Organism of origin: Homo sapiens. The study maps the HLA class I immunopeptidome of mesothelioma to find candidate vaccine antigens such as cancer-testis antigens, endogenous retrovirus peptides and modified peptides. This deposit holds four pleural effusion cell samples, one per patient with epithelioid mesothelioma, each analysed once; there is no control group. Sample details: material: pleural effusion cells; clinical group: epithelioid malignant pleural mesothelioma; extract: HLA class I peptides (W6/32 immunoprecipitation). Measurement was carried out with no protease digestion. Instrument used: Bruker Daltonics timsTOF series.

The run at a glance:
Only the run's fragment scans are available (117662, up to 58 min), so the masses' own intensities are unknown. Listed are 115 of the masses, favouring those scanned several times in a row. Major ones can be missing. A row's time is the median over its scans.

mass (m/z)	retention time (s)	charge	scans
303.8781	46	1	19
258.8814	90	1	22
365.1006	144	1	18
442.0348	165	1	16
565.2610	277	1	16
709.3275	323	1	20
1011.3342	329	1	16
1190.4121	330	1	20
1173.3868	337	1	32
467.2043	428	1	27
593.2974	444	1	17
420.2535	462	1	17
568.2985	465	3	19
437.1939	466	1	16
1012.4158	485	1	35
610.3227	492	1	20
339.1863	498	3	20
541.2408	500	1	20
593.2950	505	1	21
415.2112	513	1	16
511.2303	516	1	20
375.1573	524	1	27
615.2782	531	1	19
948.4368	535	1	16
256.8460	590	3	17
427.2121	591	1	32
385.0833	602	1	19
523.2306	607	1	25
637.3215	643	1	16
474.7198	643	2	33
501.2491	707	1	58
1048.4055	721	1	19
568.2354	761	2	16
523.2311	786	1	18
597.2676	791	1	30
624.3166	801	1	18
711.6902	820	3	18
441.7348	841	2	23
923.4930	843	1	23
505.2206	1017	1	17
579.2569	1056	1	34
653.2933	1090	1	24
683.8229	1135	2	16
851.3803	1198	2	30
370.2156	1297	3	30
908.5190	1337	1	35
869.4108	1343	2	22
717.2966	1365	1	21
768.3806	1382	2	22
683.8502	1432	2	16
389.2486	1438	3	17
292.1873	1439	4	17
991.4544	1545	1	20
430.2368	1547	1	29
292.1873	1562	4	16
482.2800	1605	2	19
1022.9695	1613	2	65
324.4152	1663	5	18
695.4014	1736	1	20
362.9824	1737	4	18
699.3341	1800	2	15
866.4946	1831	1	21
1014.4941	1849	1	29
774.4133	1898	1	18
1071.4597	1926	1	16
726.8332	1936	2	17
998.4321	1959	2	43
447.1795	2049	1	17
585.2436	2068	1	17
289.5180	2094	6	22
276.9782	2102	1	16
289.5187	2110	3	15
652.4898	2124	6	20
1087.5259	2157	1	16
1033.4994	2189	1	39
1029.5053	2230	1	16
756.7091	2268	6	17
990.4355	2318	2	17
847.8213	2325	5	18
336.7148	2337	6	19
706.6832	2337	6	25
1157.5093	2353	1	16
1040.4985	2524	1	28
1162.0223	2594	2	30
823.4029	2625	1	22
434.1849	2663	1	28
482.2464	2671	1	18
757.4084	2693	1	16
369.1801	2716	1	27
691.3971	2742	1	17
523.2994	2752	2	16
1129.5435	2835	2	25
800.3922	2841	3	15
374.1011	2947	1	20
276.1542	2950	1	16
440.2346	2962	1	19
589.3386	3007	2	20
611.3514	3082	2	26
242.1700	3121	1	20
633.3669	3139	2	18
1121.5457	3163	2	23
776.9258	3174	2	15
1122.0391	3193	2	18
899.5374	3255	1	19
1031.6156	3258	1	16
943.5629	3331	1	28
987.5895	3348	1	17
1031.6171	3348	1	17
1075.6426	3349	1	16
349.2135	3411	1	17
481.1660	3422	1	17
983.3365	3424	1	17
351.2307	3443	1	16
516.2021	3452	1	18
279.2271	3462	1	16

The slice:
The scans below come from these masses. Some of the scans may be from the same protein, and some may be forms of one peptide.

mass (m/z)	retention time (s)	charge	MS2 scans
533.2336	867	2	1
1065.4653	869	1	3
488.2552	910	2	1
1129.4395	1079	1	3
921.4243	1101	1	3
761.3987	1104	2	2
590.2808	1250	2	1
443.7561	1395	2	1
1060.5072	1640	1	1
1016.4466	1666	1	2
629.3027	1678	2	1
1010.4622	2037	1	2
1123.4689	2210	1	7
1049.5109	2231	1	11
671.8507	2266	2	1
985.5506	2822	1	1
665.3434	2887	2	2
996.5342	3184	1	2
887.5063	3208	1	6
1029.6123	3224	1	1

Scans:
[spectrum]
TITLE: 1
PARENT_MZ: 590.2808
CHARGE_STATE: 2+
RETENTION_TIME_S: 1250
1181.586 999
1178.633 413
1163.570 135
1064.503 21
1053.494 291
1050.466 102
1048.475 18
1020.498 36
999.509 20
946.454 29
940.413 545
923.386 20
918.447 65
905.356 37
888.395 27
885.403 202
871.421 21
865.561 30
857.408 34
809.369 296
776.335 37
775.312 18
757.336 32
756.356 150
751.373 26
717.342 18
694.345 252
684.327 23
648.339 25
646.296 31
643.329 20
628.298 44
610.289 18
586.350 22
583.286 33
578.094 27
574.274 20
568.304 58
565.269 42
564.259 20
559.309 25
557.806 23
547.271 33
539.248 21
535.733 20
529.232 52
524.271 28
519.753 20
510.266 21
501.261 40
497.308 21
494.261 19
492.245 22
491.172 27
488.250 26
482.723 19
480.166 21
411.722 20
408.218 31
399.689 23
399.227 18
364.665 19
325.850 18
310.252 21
Candidate sequences:
1) REDQVGAEYL 90%
Ion assignments:
b8	885.40
b7	756.36
b4	529.23
b5	628.30
a8	857.41
b5-H2O	610.29
b9	1048.48

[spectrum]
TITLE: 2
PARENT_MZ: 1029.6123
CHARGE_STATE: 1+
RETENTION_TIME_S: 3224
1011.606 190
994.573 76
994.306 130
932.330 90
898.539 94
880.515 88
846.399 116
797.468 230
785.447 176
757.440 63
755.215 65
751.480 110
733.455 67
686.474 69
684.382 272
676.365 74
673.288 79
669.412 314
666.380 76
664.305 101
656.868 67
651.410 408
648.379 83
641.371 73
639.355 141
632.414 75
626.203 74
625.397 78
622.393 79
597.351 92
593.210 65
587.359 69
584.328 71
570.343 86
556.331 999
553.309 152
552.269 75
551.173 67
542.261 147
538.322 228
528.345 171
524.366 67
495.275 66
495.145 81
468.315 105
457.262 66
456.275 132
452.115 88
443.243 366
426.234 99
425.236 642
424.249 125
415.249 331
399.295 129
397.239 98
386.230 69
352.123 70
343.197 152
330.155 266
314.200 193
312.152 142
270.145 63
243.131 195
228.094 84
Candidate sequences:
1) LESIILQTL 99%
Ion assignments:
b5	556.33
b4-H2O	425.24
b6-H2O	651.41
b4	443.24
a4	415.25
b6	669.41
b3	330.16
b7	797.47
b5-H2O	538.32
b2	243.13
int(SII)	314.20
p-H2O	1011.61
y3-H2O	343.20
y4-H2O	456.28
int(IILQ)	468.32
b4-H2O 13C	426.23
b8	898.54
b8-H2O	880.52
y5-NH3	570.34
y5	587.36
y4-NH3	457.26

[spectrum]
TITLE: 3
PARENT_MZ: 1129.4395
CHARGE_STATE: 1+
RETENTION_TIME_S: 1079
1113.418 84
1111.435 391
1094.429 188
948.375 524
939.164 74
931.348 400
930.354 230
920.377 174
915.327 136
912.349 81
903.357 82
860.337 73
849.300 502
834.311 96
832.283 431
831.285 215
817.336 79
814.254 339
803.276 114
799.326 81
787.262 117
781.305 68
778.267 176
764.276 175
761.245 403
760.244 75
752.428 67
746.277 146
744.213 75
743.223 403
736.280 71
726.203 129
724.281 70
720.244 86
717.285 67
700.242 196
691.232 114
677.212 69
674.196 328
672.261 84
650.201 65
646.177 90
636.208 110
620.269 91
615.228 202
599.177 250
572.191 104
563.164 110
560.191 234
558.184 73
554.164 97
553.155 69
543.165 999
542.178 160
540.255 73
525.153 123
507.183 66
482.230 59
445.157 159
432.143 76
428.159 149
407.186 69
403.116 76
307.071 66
Candidate sequences:
1) QSDNDMSAVY 99%
Ion assignments:
b5-NH3	543.17
b9	948.38
b8	849.30
b8-NH3	832.28
b7-NH3	761.25
b9-NH3	931.35
p-H2O	1111.44
b6-NH3	674.20
b5	560.19
b9-H2O	930.35
b8-H2O	831.29
b7	778.27
a9	920.38
b5-H2O	542.18
b6	691.23
y7	799.33
b7-H2O	760.24
y7-H2O	781.31

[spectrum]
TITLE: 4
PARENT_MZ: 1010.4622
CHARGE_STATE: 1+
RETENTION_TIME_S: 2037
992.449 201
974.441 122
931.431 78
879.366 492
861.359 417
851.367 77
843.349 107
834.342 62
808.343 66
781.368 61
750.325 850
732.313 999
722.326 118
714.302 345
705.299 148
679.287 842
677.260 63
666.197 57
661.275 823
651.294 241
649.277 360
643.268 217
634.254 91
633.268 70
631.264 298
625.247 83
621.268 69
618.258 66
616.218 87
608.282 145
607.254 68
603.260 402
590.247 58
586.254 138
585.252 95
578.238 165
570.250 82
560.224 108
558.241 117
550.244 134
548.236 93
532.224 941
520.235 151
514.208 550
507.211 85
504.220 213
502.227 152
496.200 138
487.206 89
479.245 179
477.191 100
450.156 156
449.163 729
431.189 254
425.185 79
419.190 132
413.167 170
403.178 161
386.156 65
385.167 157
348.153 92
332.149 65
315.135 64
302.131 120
Candidate sequences:
1) TETAEFAEL 99%
Ion assignments:
b7-H2O	732.31
b5	532.22
b7	750.33
b6	679.29
b6-H2O	661.28
b5-H2O	514.21
b8	879.37
b8-H2O	861.36
a6	651.29
a5	504.22
p-H2O	992.45
y4	479.25
b4	403.18
b4-H2O	385.17
y5	608.28
int(AEFA)	419.19
int(ETA)	302.13
a7	722.33
int(EFAE)	477.19
int(AEF)	348.15
a8	851.37

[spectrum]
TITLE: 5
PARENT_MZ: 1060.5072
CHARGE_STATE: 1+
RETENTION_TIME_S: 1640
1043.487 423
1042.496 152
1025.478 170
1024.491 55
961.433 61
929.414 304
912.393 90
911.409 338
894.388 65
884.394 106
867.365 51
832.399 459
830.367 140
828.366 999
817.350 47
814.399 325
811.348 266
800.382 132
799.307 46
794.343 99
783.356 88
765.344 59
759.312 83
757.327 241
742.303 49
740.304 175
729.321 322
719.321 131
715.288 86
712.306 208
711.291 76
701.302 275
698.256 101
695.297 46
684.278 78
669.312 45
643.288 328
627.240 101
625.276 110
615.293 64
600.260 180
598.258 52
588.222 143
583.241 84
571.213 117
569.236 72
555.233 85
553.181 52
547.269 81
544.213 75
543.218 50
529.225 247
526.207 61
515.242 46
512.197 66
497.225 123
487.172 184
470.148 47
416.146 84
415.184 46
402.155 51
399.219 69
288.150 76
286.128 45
Candidate sequences:
1) VEIGDENATL 99%
Ion assignments:
b8	828.37
y8	832.40
p-NH3	1043.49
b9-H2O	911.41
b6	643.29
y8-H2O	814.40
b9	929.41
y7-H2O	701.30
b8-NH3	811.35
b7	757.33
b7-NH3	740.30
p-H2O	1042.50
a8	800.38
y7	719.32
b6-H2O	625.28
b9-NH3	912.39
y5	547.27
b4	399.22
a6	615.29
y9	961.43
int(EIGD)	415.18

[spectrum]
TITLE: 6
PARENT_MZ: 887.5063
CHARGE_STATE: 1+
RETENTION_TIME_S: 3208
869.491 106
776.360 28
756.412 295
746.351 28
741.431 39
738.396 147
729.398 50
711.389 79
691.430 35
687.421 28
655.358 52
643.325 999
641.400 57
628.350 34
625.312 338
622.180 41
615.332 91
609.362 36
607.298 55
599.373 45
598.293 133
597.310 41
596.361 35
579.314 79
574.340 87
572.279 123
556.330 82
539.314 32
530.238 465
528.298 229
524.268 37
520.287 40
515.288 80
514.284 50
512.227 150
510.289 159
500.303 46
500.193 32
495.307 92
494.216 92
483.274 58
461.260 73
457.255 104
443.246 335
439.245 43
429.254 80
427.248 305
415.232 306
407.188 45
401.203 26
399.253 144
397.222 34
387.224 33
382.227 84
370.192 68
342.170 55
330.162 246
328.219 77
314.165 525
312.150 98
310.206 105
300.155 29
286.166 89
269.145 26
Candidate sequences:
1) AEIITDLL 98%
Ion assignments:
b6	643.33
b3	314.17
b6-H2O	625.31
y4-H2O	443.25
b4	427.25
b7	756.41
int(ITD)	330.16
b5	528.30
b5-H2O	510.29
b7-H2O	738.40
a4	399.25
p-H2O	869.49
int(IIT-H2O)	310.21
int(EIIT)	457.26
int(ITD-H2O)	312.15
a6	615.33
a3	286.17
y5	574.34
y5-H2O	556.33
int(IIT)	328.22
y4	461.26
a5	500.30
y6	687.42

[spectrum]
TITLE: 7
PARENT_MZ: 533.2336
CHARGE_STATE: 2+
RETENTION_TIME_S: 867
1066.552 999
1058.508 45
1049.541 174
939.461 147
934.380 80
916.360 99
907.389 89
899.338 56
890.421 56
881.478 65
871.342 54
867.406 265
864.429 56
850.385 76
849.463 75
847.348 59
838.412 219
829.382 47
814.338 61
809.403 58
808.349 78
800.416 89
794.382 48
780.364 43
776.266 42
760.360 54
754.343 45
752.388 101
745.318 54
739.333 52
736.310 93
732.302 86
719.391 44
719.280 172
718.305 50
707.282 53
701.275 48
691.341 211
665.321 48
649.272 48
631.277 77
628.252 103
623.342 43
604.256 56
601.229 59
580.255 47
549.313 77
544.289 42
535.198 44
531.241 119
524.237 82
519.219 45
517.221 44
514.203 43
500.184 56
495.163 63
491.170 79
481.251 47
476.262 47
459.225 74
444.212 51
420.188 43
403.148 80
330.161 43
Candidate sequences:
1) SEINSNSDSL 99%
Ion assignments:
y7-NH3	719.28
b5	531.24
b6-NH3	628.25
b9-H2O	916.36
y7	736.31
b7	732.30
p-H2O²⁺	524.24
b9	934.38
b8	847.35
y6-H2O	604.26
b4	444.21
y7-H2O	718.31
y5-H2O	517.22
b3	330.16
b5-NH3	514.20

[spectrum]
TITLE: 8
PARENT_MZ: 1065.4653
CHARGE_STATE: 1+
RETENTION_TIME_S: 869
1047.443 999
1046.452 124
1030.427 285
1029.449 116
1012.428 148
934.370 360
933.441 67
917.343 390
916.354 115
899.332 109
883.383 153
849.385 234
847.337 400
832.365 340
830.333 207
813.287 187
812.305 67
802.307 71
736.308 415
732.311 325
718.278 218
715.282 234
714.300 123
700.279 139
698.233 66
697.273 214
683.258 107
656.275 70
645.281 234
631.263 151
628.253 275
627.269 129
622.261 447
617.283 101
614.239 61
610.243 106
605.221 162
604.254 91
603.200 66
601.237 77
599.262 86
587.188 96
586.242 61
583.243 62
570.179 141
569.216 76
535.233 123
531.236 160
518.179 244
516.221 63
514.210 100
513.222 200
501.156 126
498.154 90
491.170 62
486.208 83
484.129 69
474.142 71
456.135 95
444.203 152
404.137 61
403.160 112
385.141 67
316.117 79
The same neutral mass as scan 7, at another charge and at about the same time. The peaks in common include scan 7's b4, b5, b7, b8, b9 and y7.
Candidate sequences:
1) SEINSNSDSL 99%
Ion assignments:
p-H2O	1047.44
y6	622.26
y7	736.31
b8	847.34
b9-NH3	917.34
b9	934.37
y8-NH3	832.37
b7	732.31
b6-NH3	628.25
b7-NH3	715.28
b6	645.28
y8	849.39
b5-H2O	513.22
b5	531.24
b4	444.20
b6-H2O	627.27
b7-H2O	714.30
y5	535.23
b9-H2O	916.35
int(NSNS)	403.16
a6	617.28
b5-NH3	514.21
y6-H2O	604.25
int(SNSD)	404.14

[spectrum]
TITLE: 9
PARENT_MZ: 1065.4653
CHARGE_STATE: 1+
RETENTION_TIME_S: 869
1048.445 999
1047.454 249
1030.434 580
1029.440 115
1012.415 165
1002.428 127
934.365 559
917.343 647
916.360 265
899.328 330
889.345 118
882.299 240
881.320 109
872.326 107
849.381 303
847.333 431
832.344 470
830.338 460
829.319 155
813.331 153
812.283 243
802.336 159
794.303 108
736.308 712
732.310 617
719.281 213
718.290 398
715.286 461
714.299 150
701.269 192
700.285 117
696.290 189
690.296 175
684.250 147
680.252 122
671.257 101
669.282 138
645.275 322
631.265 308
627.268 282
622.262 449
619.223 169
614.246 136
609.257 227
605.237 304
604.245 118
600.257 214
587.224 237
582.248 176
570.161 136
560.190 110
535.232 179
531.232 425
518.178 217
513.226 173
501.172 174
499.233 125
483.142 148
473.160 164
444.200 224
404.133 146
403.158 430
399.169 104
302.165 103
The same precursor as scan 8 and at about the same time. Recurring here: scan 8's b6, b7, b8, b9, y5, y6, y7 and y8.
Candidate sequences:
1) SEINSNSDSL 99%
Ion assignments:
p-NH3	1048.45
y7	736.31
b9-NH3	917.34
b7	732.31
b9	934.37
y8-NH3	832.34
b7-NH3	715.29
y6	622.26
b8	847.33
int(NSNS)	403.16
b5	531.23
y7-H2O	718.29
b6	645.28
y6-NH3	605.24
y8	849.38
b6-H2O	627.27
b9-H2O	916.36
p-H2O	1047.45
b4	444.20
y7-NH3	719.28
y5	535.23
b5-H2O	513.23
b8-H2O	829.32
b7-H2O	714.30
int(SNSD)	404.13
y6-H2O	604.25
a3	302.17

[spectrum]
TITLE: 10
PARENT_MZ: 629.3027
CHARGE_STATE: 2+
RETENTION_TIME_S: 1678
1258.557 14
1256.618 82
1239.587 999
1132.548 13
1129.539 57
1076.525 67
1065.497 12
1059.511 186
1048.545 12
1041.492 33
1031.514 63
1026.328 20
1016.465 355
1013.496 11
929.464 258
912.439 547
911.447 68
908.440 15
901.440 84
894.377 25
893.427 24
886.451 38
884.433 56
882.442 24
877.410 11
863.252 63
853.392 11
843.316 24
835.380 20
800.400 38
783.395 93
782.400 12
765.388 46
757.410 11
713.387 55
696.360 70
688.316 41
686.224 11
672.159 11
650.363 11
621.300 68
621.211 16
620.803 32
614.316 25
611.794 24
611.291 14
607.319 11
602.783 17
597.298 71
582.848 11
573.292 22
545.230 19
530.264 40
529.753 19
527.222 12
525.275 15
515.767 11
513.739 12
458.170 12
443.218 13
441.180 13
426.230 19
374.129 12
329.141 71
Candidate sequences:
1) QLDTRVSEFY 99%
Ion assignments:
b8-NH3	912.44
y8	1016.47
b8	929.46
b9-NH3	1059.51
b7-NH3	783.40
y7	901.44
b5-NH3	597.30
y2	329.14
b6-NH3	696.36
b8-H2O	911.45
b9	1076.53
y9	1129.54
y7-NH3	884.43
b6	713.39
b9-NH3²⁺	530.26
b7	800.40
p-NH3²⁺	620.80
b5	614.32
y4	545.23
b9-H2O²⁺	529.75
b4-NH3	441.18
a9	1048.55
y3	458.17
b7-H2O	782.40
y4-H2O	527.22

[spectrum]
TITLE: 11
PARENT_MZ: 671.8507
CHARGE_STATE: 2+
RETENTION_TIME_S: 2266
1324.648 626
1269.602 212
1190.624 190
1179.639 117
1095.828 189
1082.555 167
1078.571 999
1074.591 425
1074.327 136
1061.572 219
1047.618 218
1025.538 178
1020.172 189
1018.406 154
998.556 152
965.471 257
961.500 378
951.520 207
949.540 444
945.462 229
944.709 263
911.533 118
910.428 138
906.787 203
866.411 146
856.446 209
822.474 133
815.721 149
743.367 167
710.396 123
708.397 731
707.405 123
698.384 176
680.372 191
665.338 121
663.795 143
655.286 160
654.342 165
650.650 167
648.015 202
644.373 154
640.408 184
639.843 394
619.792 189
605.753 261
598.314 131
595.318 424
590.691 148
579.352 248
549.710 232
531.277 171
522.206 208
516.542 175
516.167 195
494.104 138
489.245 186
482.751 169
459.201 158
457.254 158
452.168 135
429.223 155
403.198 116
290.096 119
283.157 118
Candidate sequences:
1) YTEQLLRGLSY 99%
Ion assignments:
y9	1078.57
y6	708.40
y8	949.54
b9	1074.59
y5	595.32
b8	961.50
y9-NH3	1061.57
b4	522.21
y9-NH3²⁺	531.28
y10	1179.64

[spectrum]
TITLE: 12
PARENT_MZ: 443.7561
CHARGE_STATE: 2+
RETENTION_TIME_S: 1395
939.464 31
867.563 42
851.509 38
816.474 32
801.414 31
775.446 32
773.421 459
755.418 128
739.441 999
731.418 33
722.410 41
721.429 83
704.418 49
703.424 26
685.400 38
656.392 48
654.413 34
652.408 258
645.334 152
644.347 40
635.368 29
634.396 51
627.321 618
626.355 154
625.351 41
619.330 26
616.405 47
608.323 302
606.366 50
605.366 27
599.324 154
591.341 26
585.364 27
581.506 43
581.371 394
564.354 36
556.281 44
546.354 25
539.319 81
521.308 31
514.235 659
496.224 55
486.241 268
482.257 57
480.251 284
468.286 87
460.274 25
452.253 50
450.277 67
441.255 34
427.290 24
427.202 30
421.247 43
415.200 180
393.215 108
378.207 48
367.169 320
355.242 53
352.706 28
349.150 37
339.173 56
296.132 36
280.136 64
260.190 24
Candidate sequences:
1) FSAHALKL 98%
Ion assignments:
y7	739.44
b5	514.24
b6	627.32
y5	581.37
int(SAHA)	367.17
a5	486.24
y6	652.41
a6	599.32
b7	755.42
int(AHAL)	393.22
y7-H2O	721.43
int(HALK)	450.28
int(AHA)	280.14
b5-H2O	496.22
b7²⁺	378.21
y7-NH3	722.41
y5-NH3	564.35
int(SAH)	296.13
y6-NH3	635.37
y4-NH3	427.29
y2	260.19

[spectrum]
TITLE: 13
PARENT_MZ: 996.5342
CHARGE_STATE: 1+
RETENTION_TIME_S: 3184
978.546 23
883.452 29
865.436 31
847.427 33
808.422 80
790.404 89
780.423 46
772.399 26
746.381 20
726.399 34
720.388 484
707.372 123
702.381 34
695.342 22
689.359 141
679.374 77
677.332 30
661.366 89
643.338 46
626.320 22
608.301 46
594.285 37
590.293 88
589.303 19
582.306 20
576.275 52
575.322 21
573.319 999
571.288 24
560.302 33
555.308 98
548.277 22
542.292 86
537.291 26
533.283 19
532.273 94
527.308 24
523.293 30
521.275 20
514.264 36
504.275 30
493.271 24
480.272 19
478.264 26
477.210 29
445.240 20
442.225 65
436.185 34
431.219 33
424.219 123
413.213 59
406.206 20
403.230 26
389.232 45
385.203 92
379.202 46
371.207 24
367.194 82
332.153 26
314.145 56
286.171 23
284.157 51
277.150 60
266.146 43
Candidate sequences:
1) IYFPSVTGI 99%
Ion assignments:
y6	573.32
y7	720.39
b6-H2O	689.36
b3	424.22
b6	707.37
y6-H2O	555.31
int(PSVT)	385.20
b7-H2O	790.40
b5-H2O	590.29
b7	808.42
a6	679.37
int(PSVTG)	442.23
b2	277.15
int(FPS-H2O)	314.15
int(PSV)	284.16
b5	608.30
a7	780.42
y4	389.23
int(PSV-H2O)	266.15
y7-H2O	702.38
int(FPSV)	431.22
b8-H2O	847.43
b8	865.44
y8	883.45
int(FPS)	332.15
a4	493.27
b4	521.28

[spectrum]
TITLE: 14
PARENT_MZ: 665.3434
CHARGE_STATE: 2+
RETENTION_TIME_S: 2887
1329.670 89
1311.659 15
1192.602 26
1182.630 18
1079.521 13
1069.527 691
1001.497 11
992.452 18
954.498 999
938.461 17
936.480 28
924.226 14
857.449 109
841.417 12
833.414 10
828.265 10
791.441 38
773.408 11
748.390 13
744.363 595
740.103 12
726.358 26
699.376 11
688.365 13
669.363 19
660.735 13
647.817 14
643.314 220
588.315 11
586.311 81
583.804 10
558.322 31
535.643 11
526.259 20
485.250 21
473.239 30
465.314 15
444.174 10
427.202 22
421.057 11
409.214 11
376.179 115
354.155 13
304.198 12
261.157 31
Candidate sequences:
1) FLDPITGTFRY 99%
Ion assignments:
y8	954.50
y9	1069.53
b7	744.36
y5	643.31
b3	376.18
y7	857.45
p	1329.67
b5	586.31
b2	261.16
a5	558.32
b4	473.24
y8-H2O	936.48
b7-H2O	726.36
y3	485.25
y9-H2O²⁺	526.26
b6-H2O	669.36
y10	1182.63

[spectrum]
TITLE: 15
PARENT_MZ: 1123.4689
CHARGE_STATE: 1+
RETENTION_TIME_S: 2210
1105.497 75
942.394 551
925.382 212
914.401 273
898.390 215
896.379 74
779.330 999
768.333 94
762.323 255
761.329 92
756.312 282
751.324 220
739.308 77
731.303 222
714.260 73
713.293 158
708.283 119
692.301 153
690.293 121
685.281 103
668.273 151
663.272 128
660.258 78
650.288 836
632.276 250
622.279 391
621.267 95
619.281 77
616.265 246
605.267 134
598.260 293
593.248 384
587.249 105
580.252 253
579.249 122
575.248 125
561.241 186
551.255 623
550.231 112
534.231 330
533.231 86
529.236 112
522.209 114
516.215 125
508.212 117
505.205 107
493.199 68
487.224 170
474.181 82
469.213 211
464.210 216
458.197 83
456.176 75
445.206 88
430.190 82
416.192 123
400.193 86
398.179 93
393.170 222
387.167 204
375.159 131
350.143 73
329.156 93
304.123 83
Candidate sequences:
1) YSAAWAEYY 99%
Ion assignments:
b7	779.33
b6	650.29
a5	551.26
b8	942.39
a8	914.40
b6-H2O	632.28
b4	393.17
y5	731.30
a7	751.32
int(WAE)	387.17
b5-H2O	561.24
y5-H2O	713.29
b4-H2O	375.16
int(SAAW)	416.19
b5	579.25
int(WAEY)	550.23
int(AAW)	329.16
b7-H2O	761.33
int(AAWA)	400.19
int(AWAE)	458.20
y3	474.18
y3-H2O	456.18

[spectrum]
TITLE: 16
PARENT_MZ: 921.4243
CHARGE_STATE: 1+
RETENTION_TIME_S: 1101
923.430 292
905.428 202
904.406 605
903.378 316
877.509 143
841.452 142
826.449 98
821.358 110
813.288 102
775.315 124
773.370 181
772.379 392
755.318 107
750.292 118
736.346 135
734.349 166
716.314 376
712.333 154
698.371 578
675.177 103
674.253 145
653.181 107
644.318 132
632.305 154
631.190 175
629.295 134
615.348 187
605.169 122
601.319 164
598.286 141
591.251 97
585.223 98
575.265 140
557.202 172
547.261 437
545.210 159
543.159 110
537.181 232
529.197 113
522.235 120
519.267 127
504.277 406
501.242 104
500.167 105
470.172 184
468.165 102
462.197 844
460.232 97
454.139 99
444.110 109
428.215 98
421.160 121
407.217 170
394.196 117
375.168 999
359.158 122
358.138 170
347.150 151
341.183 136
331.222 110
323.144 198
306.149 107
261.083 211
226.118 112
Candidate sequences:
1) TSTGISPQM 95%
Ion assignments:
y3	375.17
y4	462.20
p-NH3	904.41
b6	547.26
b8	772.38
y7-NH3	716.31
b8 13C	773.37
y6	632.31
b4	347.15
y5	575.27
b7	644.32
a6	519.27
b5	460.23

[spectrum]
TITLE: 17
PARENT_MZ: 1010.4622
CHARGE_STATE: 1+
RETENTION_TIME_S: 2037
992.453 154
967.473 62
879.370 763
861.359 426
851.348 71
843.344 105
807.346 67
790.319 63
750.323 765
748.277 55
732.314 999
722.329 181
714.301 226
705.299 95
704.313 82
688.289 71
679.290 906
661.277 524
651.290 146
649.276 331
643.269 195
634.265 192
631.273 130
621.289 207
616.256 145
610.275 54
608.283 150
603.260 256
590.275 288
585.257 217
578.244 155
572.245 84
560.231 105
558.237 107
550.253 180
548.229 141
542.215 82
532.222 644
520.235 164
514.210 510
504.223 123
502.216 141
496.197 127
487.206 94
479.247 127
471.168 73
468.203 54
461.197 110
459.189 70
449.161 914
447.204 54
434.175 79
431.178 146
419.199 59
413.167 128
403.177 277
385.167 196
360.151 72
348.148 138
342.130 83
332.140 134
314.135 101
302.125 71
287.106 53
The same precursor as scan 4 and at about the same time. Recurring here: scan 4's b4, b5, b6, b7, b8, y4 and y5.
Candidate sequences:
1) TETAEFAEL 99%
Ion assignments:
b7-H2O	732.31
b6	679.29
b7	750.32
b8	879.37
b5	532.22
b6-H2O	661.28
b5-H2O	514.21
b8-H2O	861.36
y5-H2O	590.28
b4	403.18
b4-H2O	385.17
a7	722.33
p-H2O	992.45
y5	608.28
a6	651.29
int(ETAE)	431.18
int(AEF)	348.15
b3	332.14
y4	479.25
a5	504.22

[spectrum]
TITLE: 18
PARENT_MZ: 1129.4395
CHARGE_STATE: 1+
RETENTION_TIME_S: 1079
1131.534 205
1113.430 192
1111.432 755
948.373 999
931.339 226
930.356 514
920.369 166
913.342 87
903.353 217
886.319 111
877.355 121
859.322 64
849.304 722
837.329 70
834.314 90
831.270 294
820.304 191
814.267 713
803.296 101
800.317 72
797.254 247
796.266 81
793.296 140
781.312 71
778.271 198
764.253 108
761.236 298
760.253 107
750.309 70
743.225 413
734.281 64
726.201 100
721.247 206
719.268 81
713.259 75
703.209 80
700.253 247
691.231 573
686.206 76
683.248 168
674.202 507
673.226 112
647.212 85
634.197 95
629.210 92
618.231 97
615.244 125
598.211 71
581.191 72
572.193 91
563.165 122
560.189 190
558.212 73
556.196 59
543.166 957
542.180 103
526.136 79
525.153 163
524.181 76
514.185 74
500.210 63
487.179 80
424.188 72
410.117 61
The same precursor as scan 3 and at about the same time. Shared peaks include that scan's b5, b6, b7, b8 and b9.
Candidate sequences:
1) QSDNDMSAVY 99%
Ion assignments:
b9	948.37
b5-NH3	543.17
p-H2O	1111.43
b8	849.30
b6	691.23
b9-H2O	930.36
b6-NH3	674.20
b7-NH3	761.24
b8-H2O	831.27
b9-NH3	931.34
b7	778.27
b5	560.19
a9	920.37
b6-H2O	673.23
b7-H2O	760.25
b5-H2O	542.18
y7-H2O	781.31

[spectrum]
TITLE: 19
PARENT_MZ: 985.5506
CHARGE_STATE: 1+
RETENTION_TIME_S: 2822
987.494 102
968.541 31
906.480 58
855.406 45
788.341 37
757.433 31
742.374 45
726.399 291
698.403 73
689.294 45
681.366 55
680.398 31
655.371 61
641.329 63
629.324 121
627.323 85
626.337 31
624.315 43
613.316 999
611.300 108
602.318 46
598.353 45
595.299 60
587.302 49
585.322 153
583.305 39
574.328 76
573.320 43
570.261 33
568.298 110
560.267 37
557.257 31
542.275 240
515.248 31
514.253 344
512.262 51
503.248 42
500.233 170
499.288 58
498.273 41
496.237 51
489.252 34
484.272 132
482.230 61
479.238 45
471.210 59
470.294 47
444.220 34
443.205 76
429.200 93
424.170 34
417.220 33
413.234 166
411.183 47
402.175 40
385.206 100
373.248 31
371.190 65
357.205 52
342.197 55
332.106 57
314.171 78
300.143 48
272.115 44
Candidate sequences:
1) VEIAEAIQL 95%
Ion assignments:
b6	613.32
b7	726.40
b5	542.28
b4	413.23
a6	585.32
int(IAEA)	385.21
y6-NH3	627.32
int(EIA)	314.17
int(EIAE)	443.21
a7	698.40
b6-H2O	595.30
b3	342.20
y5	573.32
y3	373.25
y6-H2O	626.34
y7	757.43
p-NH3	968.54

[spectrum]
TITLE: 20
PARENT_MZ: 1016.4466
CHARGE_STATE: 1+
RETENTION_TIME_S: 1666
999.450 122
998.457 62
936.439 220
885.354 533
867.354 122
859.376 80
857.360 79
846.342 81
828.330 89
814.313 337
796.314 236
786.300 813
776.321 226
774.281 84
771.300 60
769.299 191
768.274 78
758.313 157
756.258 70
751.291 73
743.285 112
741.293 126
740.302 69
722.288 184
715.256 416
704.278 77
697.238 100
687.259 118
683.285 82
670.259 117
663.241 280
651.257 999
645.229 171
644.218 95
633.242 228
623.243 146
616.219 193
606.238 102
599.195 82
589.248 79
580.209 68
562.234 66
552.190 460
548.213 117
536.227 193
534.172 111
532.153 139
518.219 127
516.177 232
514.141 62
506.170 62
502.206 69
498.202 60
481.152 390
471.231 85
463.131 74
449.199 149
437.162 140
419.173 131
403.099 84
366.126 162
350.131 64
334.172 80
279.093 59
Candidate sequences:
1) VAYDSDYAL 99%
Ion assignments:
b6	651.26
b8	885.35
int(YDSD)	481.15
b7	814.31
b7-H2O	796.31
b6-H2O	633.24
b5	536.23
int(YDS)	366.13
b4	449.20
int(AYDS)	437.16
b5-H2O	518.22
b8-H2O	867.35
y7-H2O	828.33
y6	683.29
y7	846.34
b3	334.17
a8	857.36
int(AYD)	350.13

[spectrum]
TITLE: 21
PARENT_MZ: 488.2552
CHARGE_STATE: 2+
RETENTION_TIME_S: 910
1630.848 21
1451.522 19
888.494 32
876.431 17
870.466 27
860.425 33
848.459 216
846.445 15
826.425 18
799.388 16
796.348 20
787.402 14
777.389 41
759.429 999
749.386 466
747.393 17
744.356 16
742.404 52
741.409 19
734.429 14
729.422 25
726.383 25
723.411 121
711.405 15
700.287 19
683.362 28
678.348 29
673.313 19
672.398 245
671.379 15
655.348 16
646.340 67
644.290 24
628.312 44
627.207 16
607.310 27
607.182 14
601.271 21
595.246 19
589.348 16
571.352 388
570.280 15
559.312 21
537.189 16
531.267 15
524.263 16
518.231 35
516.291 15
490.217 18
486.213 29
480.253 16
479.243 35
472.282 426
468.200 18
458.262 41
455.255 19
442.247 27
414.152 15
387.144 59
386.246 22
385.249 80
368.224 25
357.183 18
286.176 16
Candidate sequences:
1) SESTVSPRL 99%
Ion assignments:
y7	759.43
y4	472.28
y5	571.35
y6	672.40
y3	385.25
b4-H2O	387.14
y7-NH3	742.40
p-H2O²⁺	479.24
b5-H2O	486.21
y8-H2O	870.47
y3-NH3	368.22
y3 13C	386.25
y7-H2O	741.41
y4-NH3	455.26
y5²⁺	286.18

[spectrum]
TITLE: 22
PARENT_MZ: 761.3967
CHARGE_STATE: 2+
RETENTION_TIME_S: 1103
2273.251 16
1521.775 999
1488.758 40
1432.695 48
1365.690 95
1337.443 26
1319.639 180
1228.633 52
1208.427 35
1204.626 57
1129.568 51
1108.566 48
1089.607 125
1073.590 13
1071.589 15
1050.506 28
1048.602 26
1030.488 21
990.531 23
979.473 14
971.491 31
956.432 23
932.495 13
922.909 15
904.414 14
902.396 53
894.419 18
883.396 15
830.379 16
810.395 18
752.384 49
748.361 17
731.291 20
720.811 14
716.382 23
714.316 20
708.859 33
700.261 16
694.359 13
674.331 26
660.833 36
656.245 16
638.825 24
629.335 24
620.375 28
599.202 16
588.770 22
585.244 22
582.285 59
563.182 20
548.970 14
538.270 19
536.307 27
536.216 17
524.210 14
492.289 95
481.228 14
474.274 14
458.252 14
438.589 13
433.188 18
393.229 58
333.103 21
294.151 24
Candidate sequences: not identified

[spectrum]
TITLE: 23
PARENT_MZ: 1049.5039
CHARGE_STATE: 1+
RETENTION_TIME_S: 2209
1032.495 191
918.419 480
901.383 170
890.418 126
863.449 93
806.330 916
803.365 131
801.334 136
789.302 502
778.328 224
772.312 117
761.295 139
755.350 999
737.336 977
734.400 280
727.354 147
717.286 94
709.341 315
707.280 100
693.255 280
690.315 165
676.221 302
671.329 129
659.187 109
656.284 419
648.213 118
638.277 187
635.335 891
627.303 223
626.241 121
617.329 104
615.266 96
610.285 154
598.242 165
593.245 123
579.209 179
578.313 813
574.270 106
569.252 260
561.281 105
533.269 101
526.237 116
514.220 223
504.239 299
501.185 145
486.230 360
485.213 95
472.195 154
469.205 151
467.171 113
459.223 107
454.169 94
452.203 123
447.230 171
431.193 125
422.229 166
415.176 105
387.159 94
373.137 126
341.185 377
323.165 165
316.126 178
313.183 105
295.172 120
Candidate sequences:
1) GEEVGPSVYL 99%
Ion assignments:
b8	755.35
b8-H2O	737.34
y6	635.34
y5	578.31
b9	918.42
b7	656.28
int(VGPS)	341.19
y7	734.40
b6	569.25
p-NH3	1032.50
b7-H2O	638.28
b5	472.20
a8	727.35
a9	890.42
y2	295.17
b4	415.18
y6-H2O	617.33
y8	863.45

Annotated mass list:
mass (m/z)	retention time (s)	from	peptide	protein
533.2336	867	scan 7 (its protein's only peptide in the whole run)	SEINSNSDSL	EIF2AK2 (rests on one peptide)
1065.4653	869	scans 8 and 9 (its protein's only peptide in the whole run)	SEINSNSDSL	EIF2AK2 (rests on one peptide)
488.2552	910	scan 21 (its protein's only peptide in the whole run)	SESTVSPRL	SHB (rests on one peptide)
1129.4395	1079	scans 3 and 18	QSDNDMSAVY	GLYR1
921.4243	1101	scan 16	TSTGISPQM	CKAP5
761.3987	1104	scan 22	unknown	-
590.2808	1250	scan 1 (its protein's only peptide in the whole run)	REDQVGAEYL	UNK (rests on one peptide)
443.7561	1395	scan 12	FSAHALKL	FAM120A
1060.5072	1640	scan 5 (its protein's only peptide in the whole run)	VEIGDENATL	DDAH2 (rests on one peptide)
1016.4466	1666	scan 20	VAYDSDYAL	FAM120A
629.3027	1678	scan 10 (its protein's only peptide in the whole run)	QLDTRVSEFY	ASMTL (rests on one peptide)
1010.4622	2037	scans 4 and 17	TETAEFAEL	CLIP1
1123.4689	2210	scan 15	YSAAWAEYY	FUBP1 (or a close relative)
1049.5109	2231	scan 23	GEEVGPSVYL	CKAP5
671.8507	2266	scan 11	YTEQLLRGLSY	MAP3K1
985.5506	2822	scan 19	VEIAEAIQL	MAP3K1
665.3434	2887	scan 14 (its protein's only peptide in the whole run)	FLDPITGTFRY	USP8 (rests on one peptide)
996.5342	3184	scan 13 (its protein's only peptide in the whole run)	IYFPSVTGI	SLC12A7 (or a close relative) (rests on one peptide)
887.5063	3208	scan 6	AEIITDLL	FUBP1
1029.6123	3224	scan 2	LESIILQTL	CCNT1

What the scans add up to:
- Scans 6 and 15: 2 peptides of Far upstream element-binding protein 1 (FUBP1, Q96AE4). These scans cover residues 336-343 and 611-619 of its 644 residues. 1 of the peptides could also come from a close relative.
- Scans 11 and 19: 2 peptides of Mitogen-activated protein kinase kinase kinase 1 (MAP3K1, Q13233). These scans cover residues 863-871 and 1349-1359 of its 1512 residues.
- Scans 12 and 20: 2 peptides of Constitutive coactivator of PPAR-gamma-like protein 1 (FAM120A, Q9NZB2). These scans cover residues 183-191 and 198-205 of its 1118 residues.
- Scans 16 and 23: 2 peptides of Cytoskeleton-associated protein 5 (CKAP5, Q14008). These scans cover residues 1899-1907 and 1927-1936 of its 2032 residues.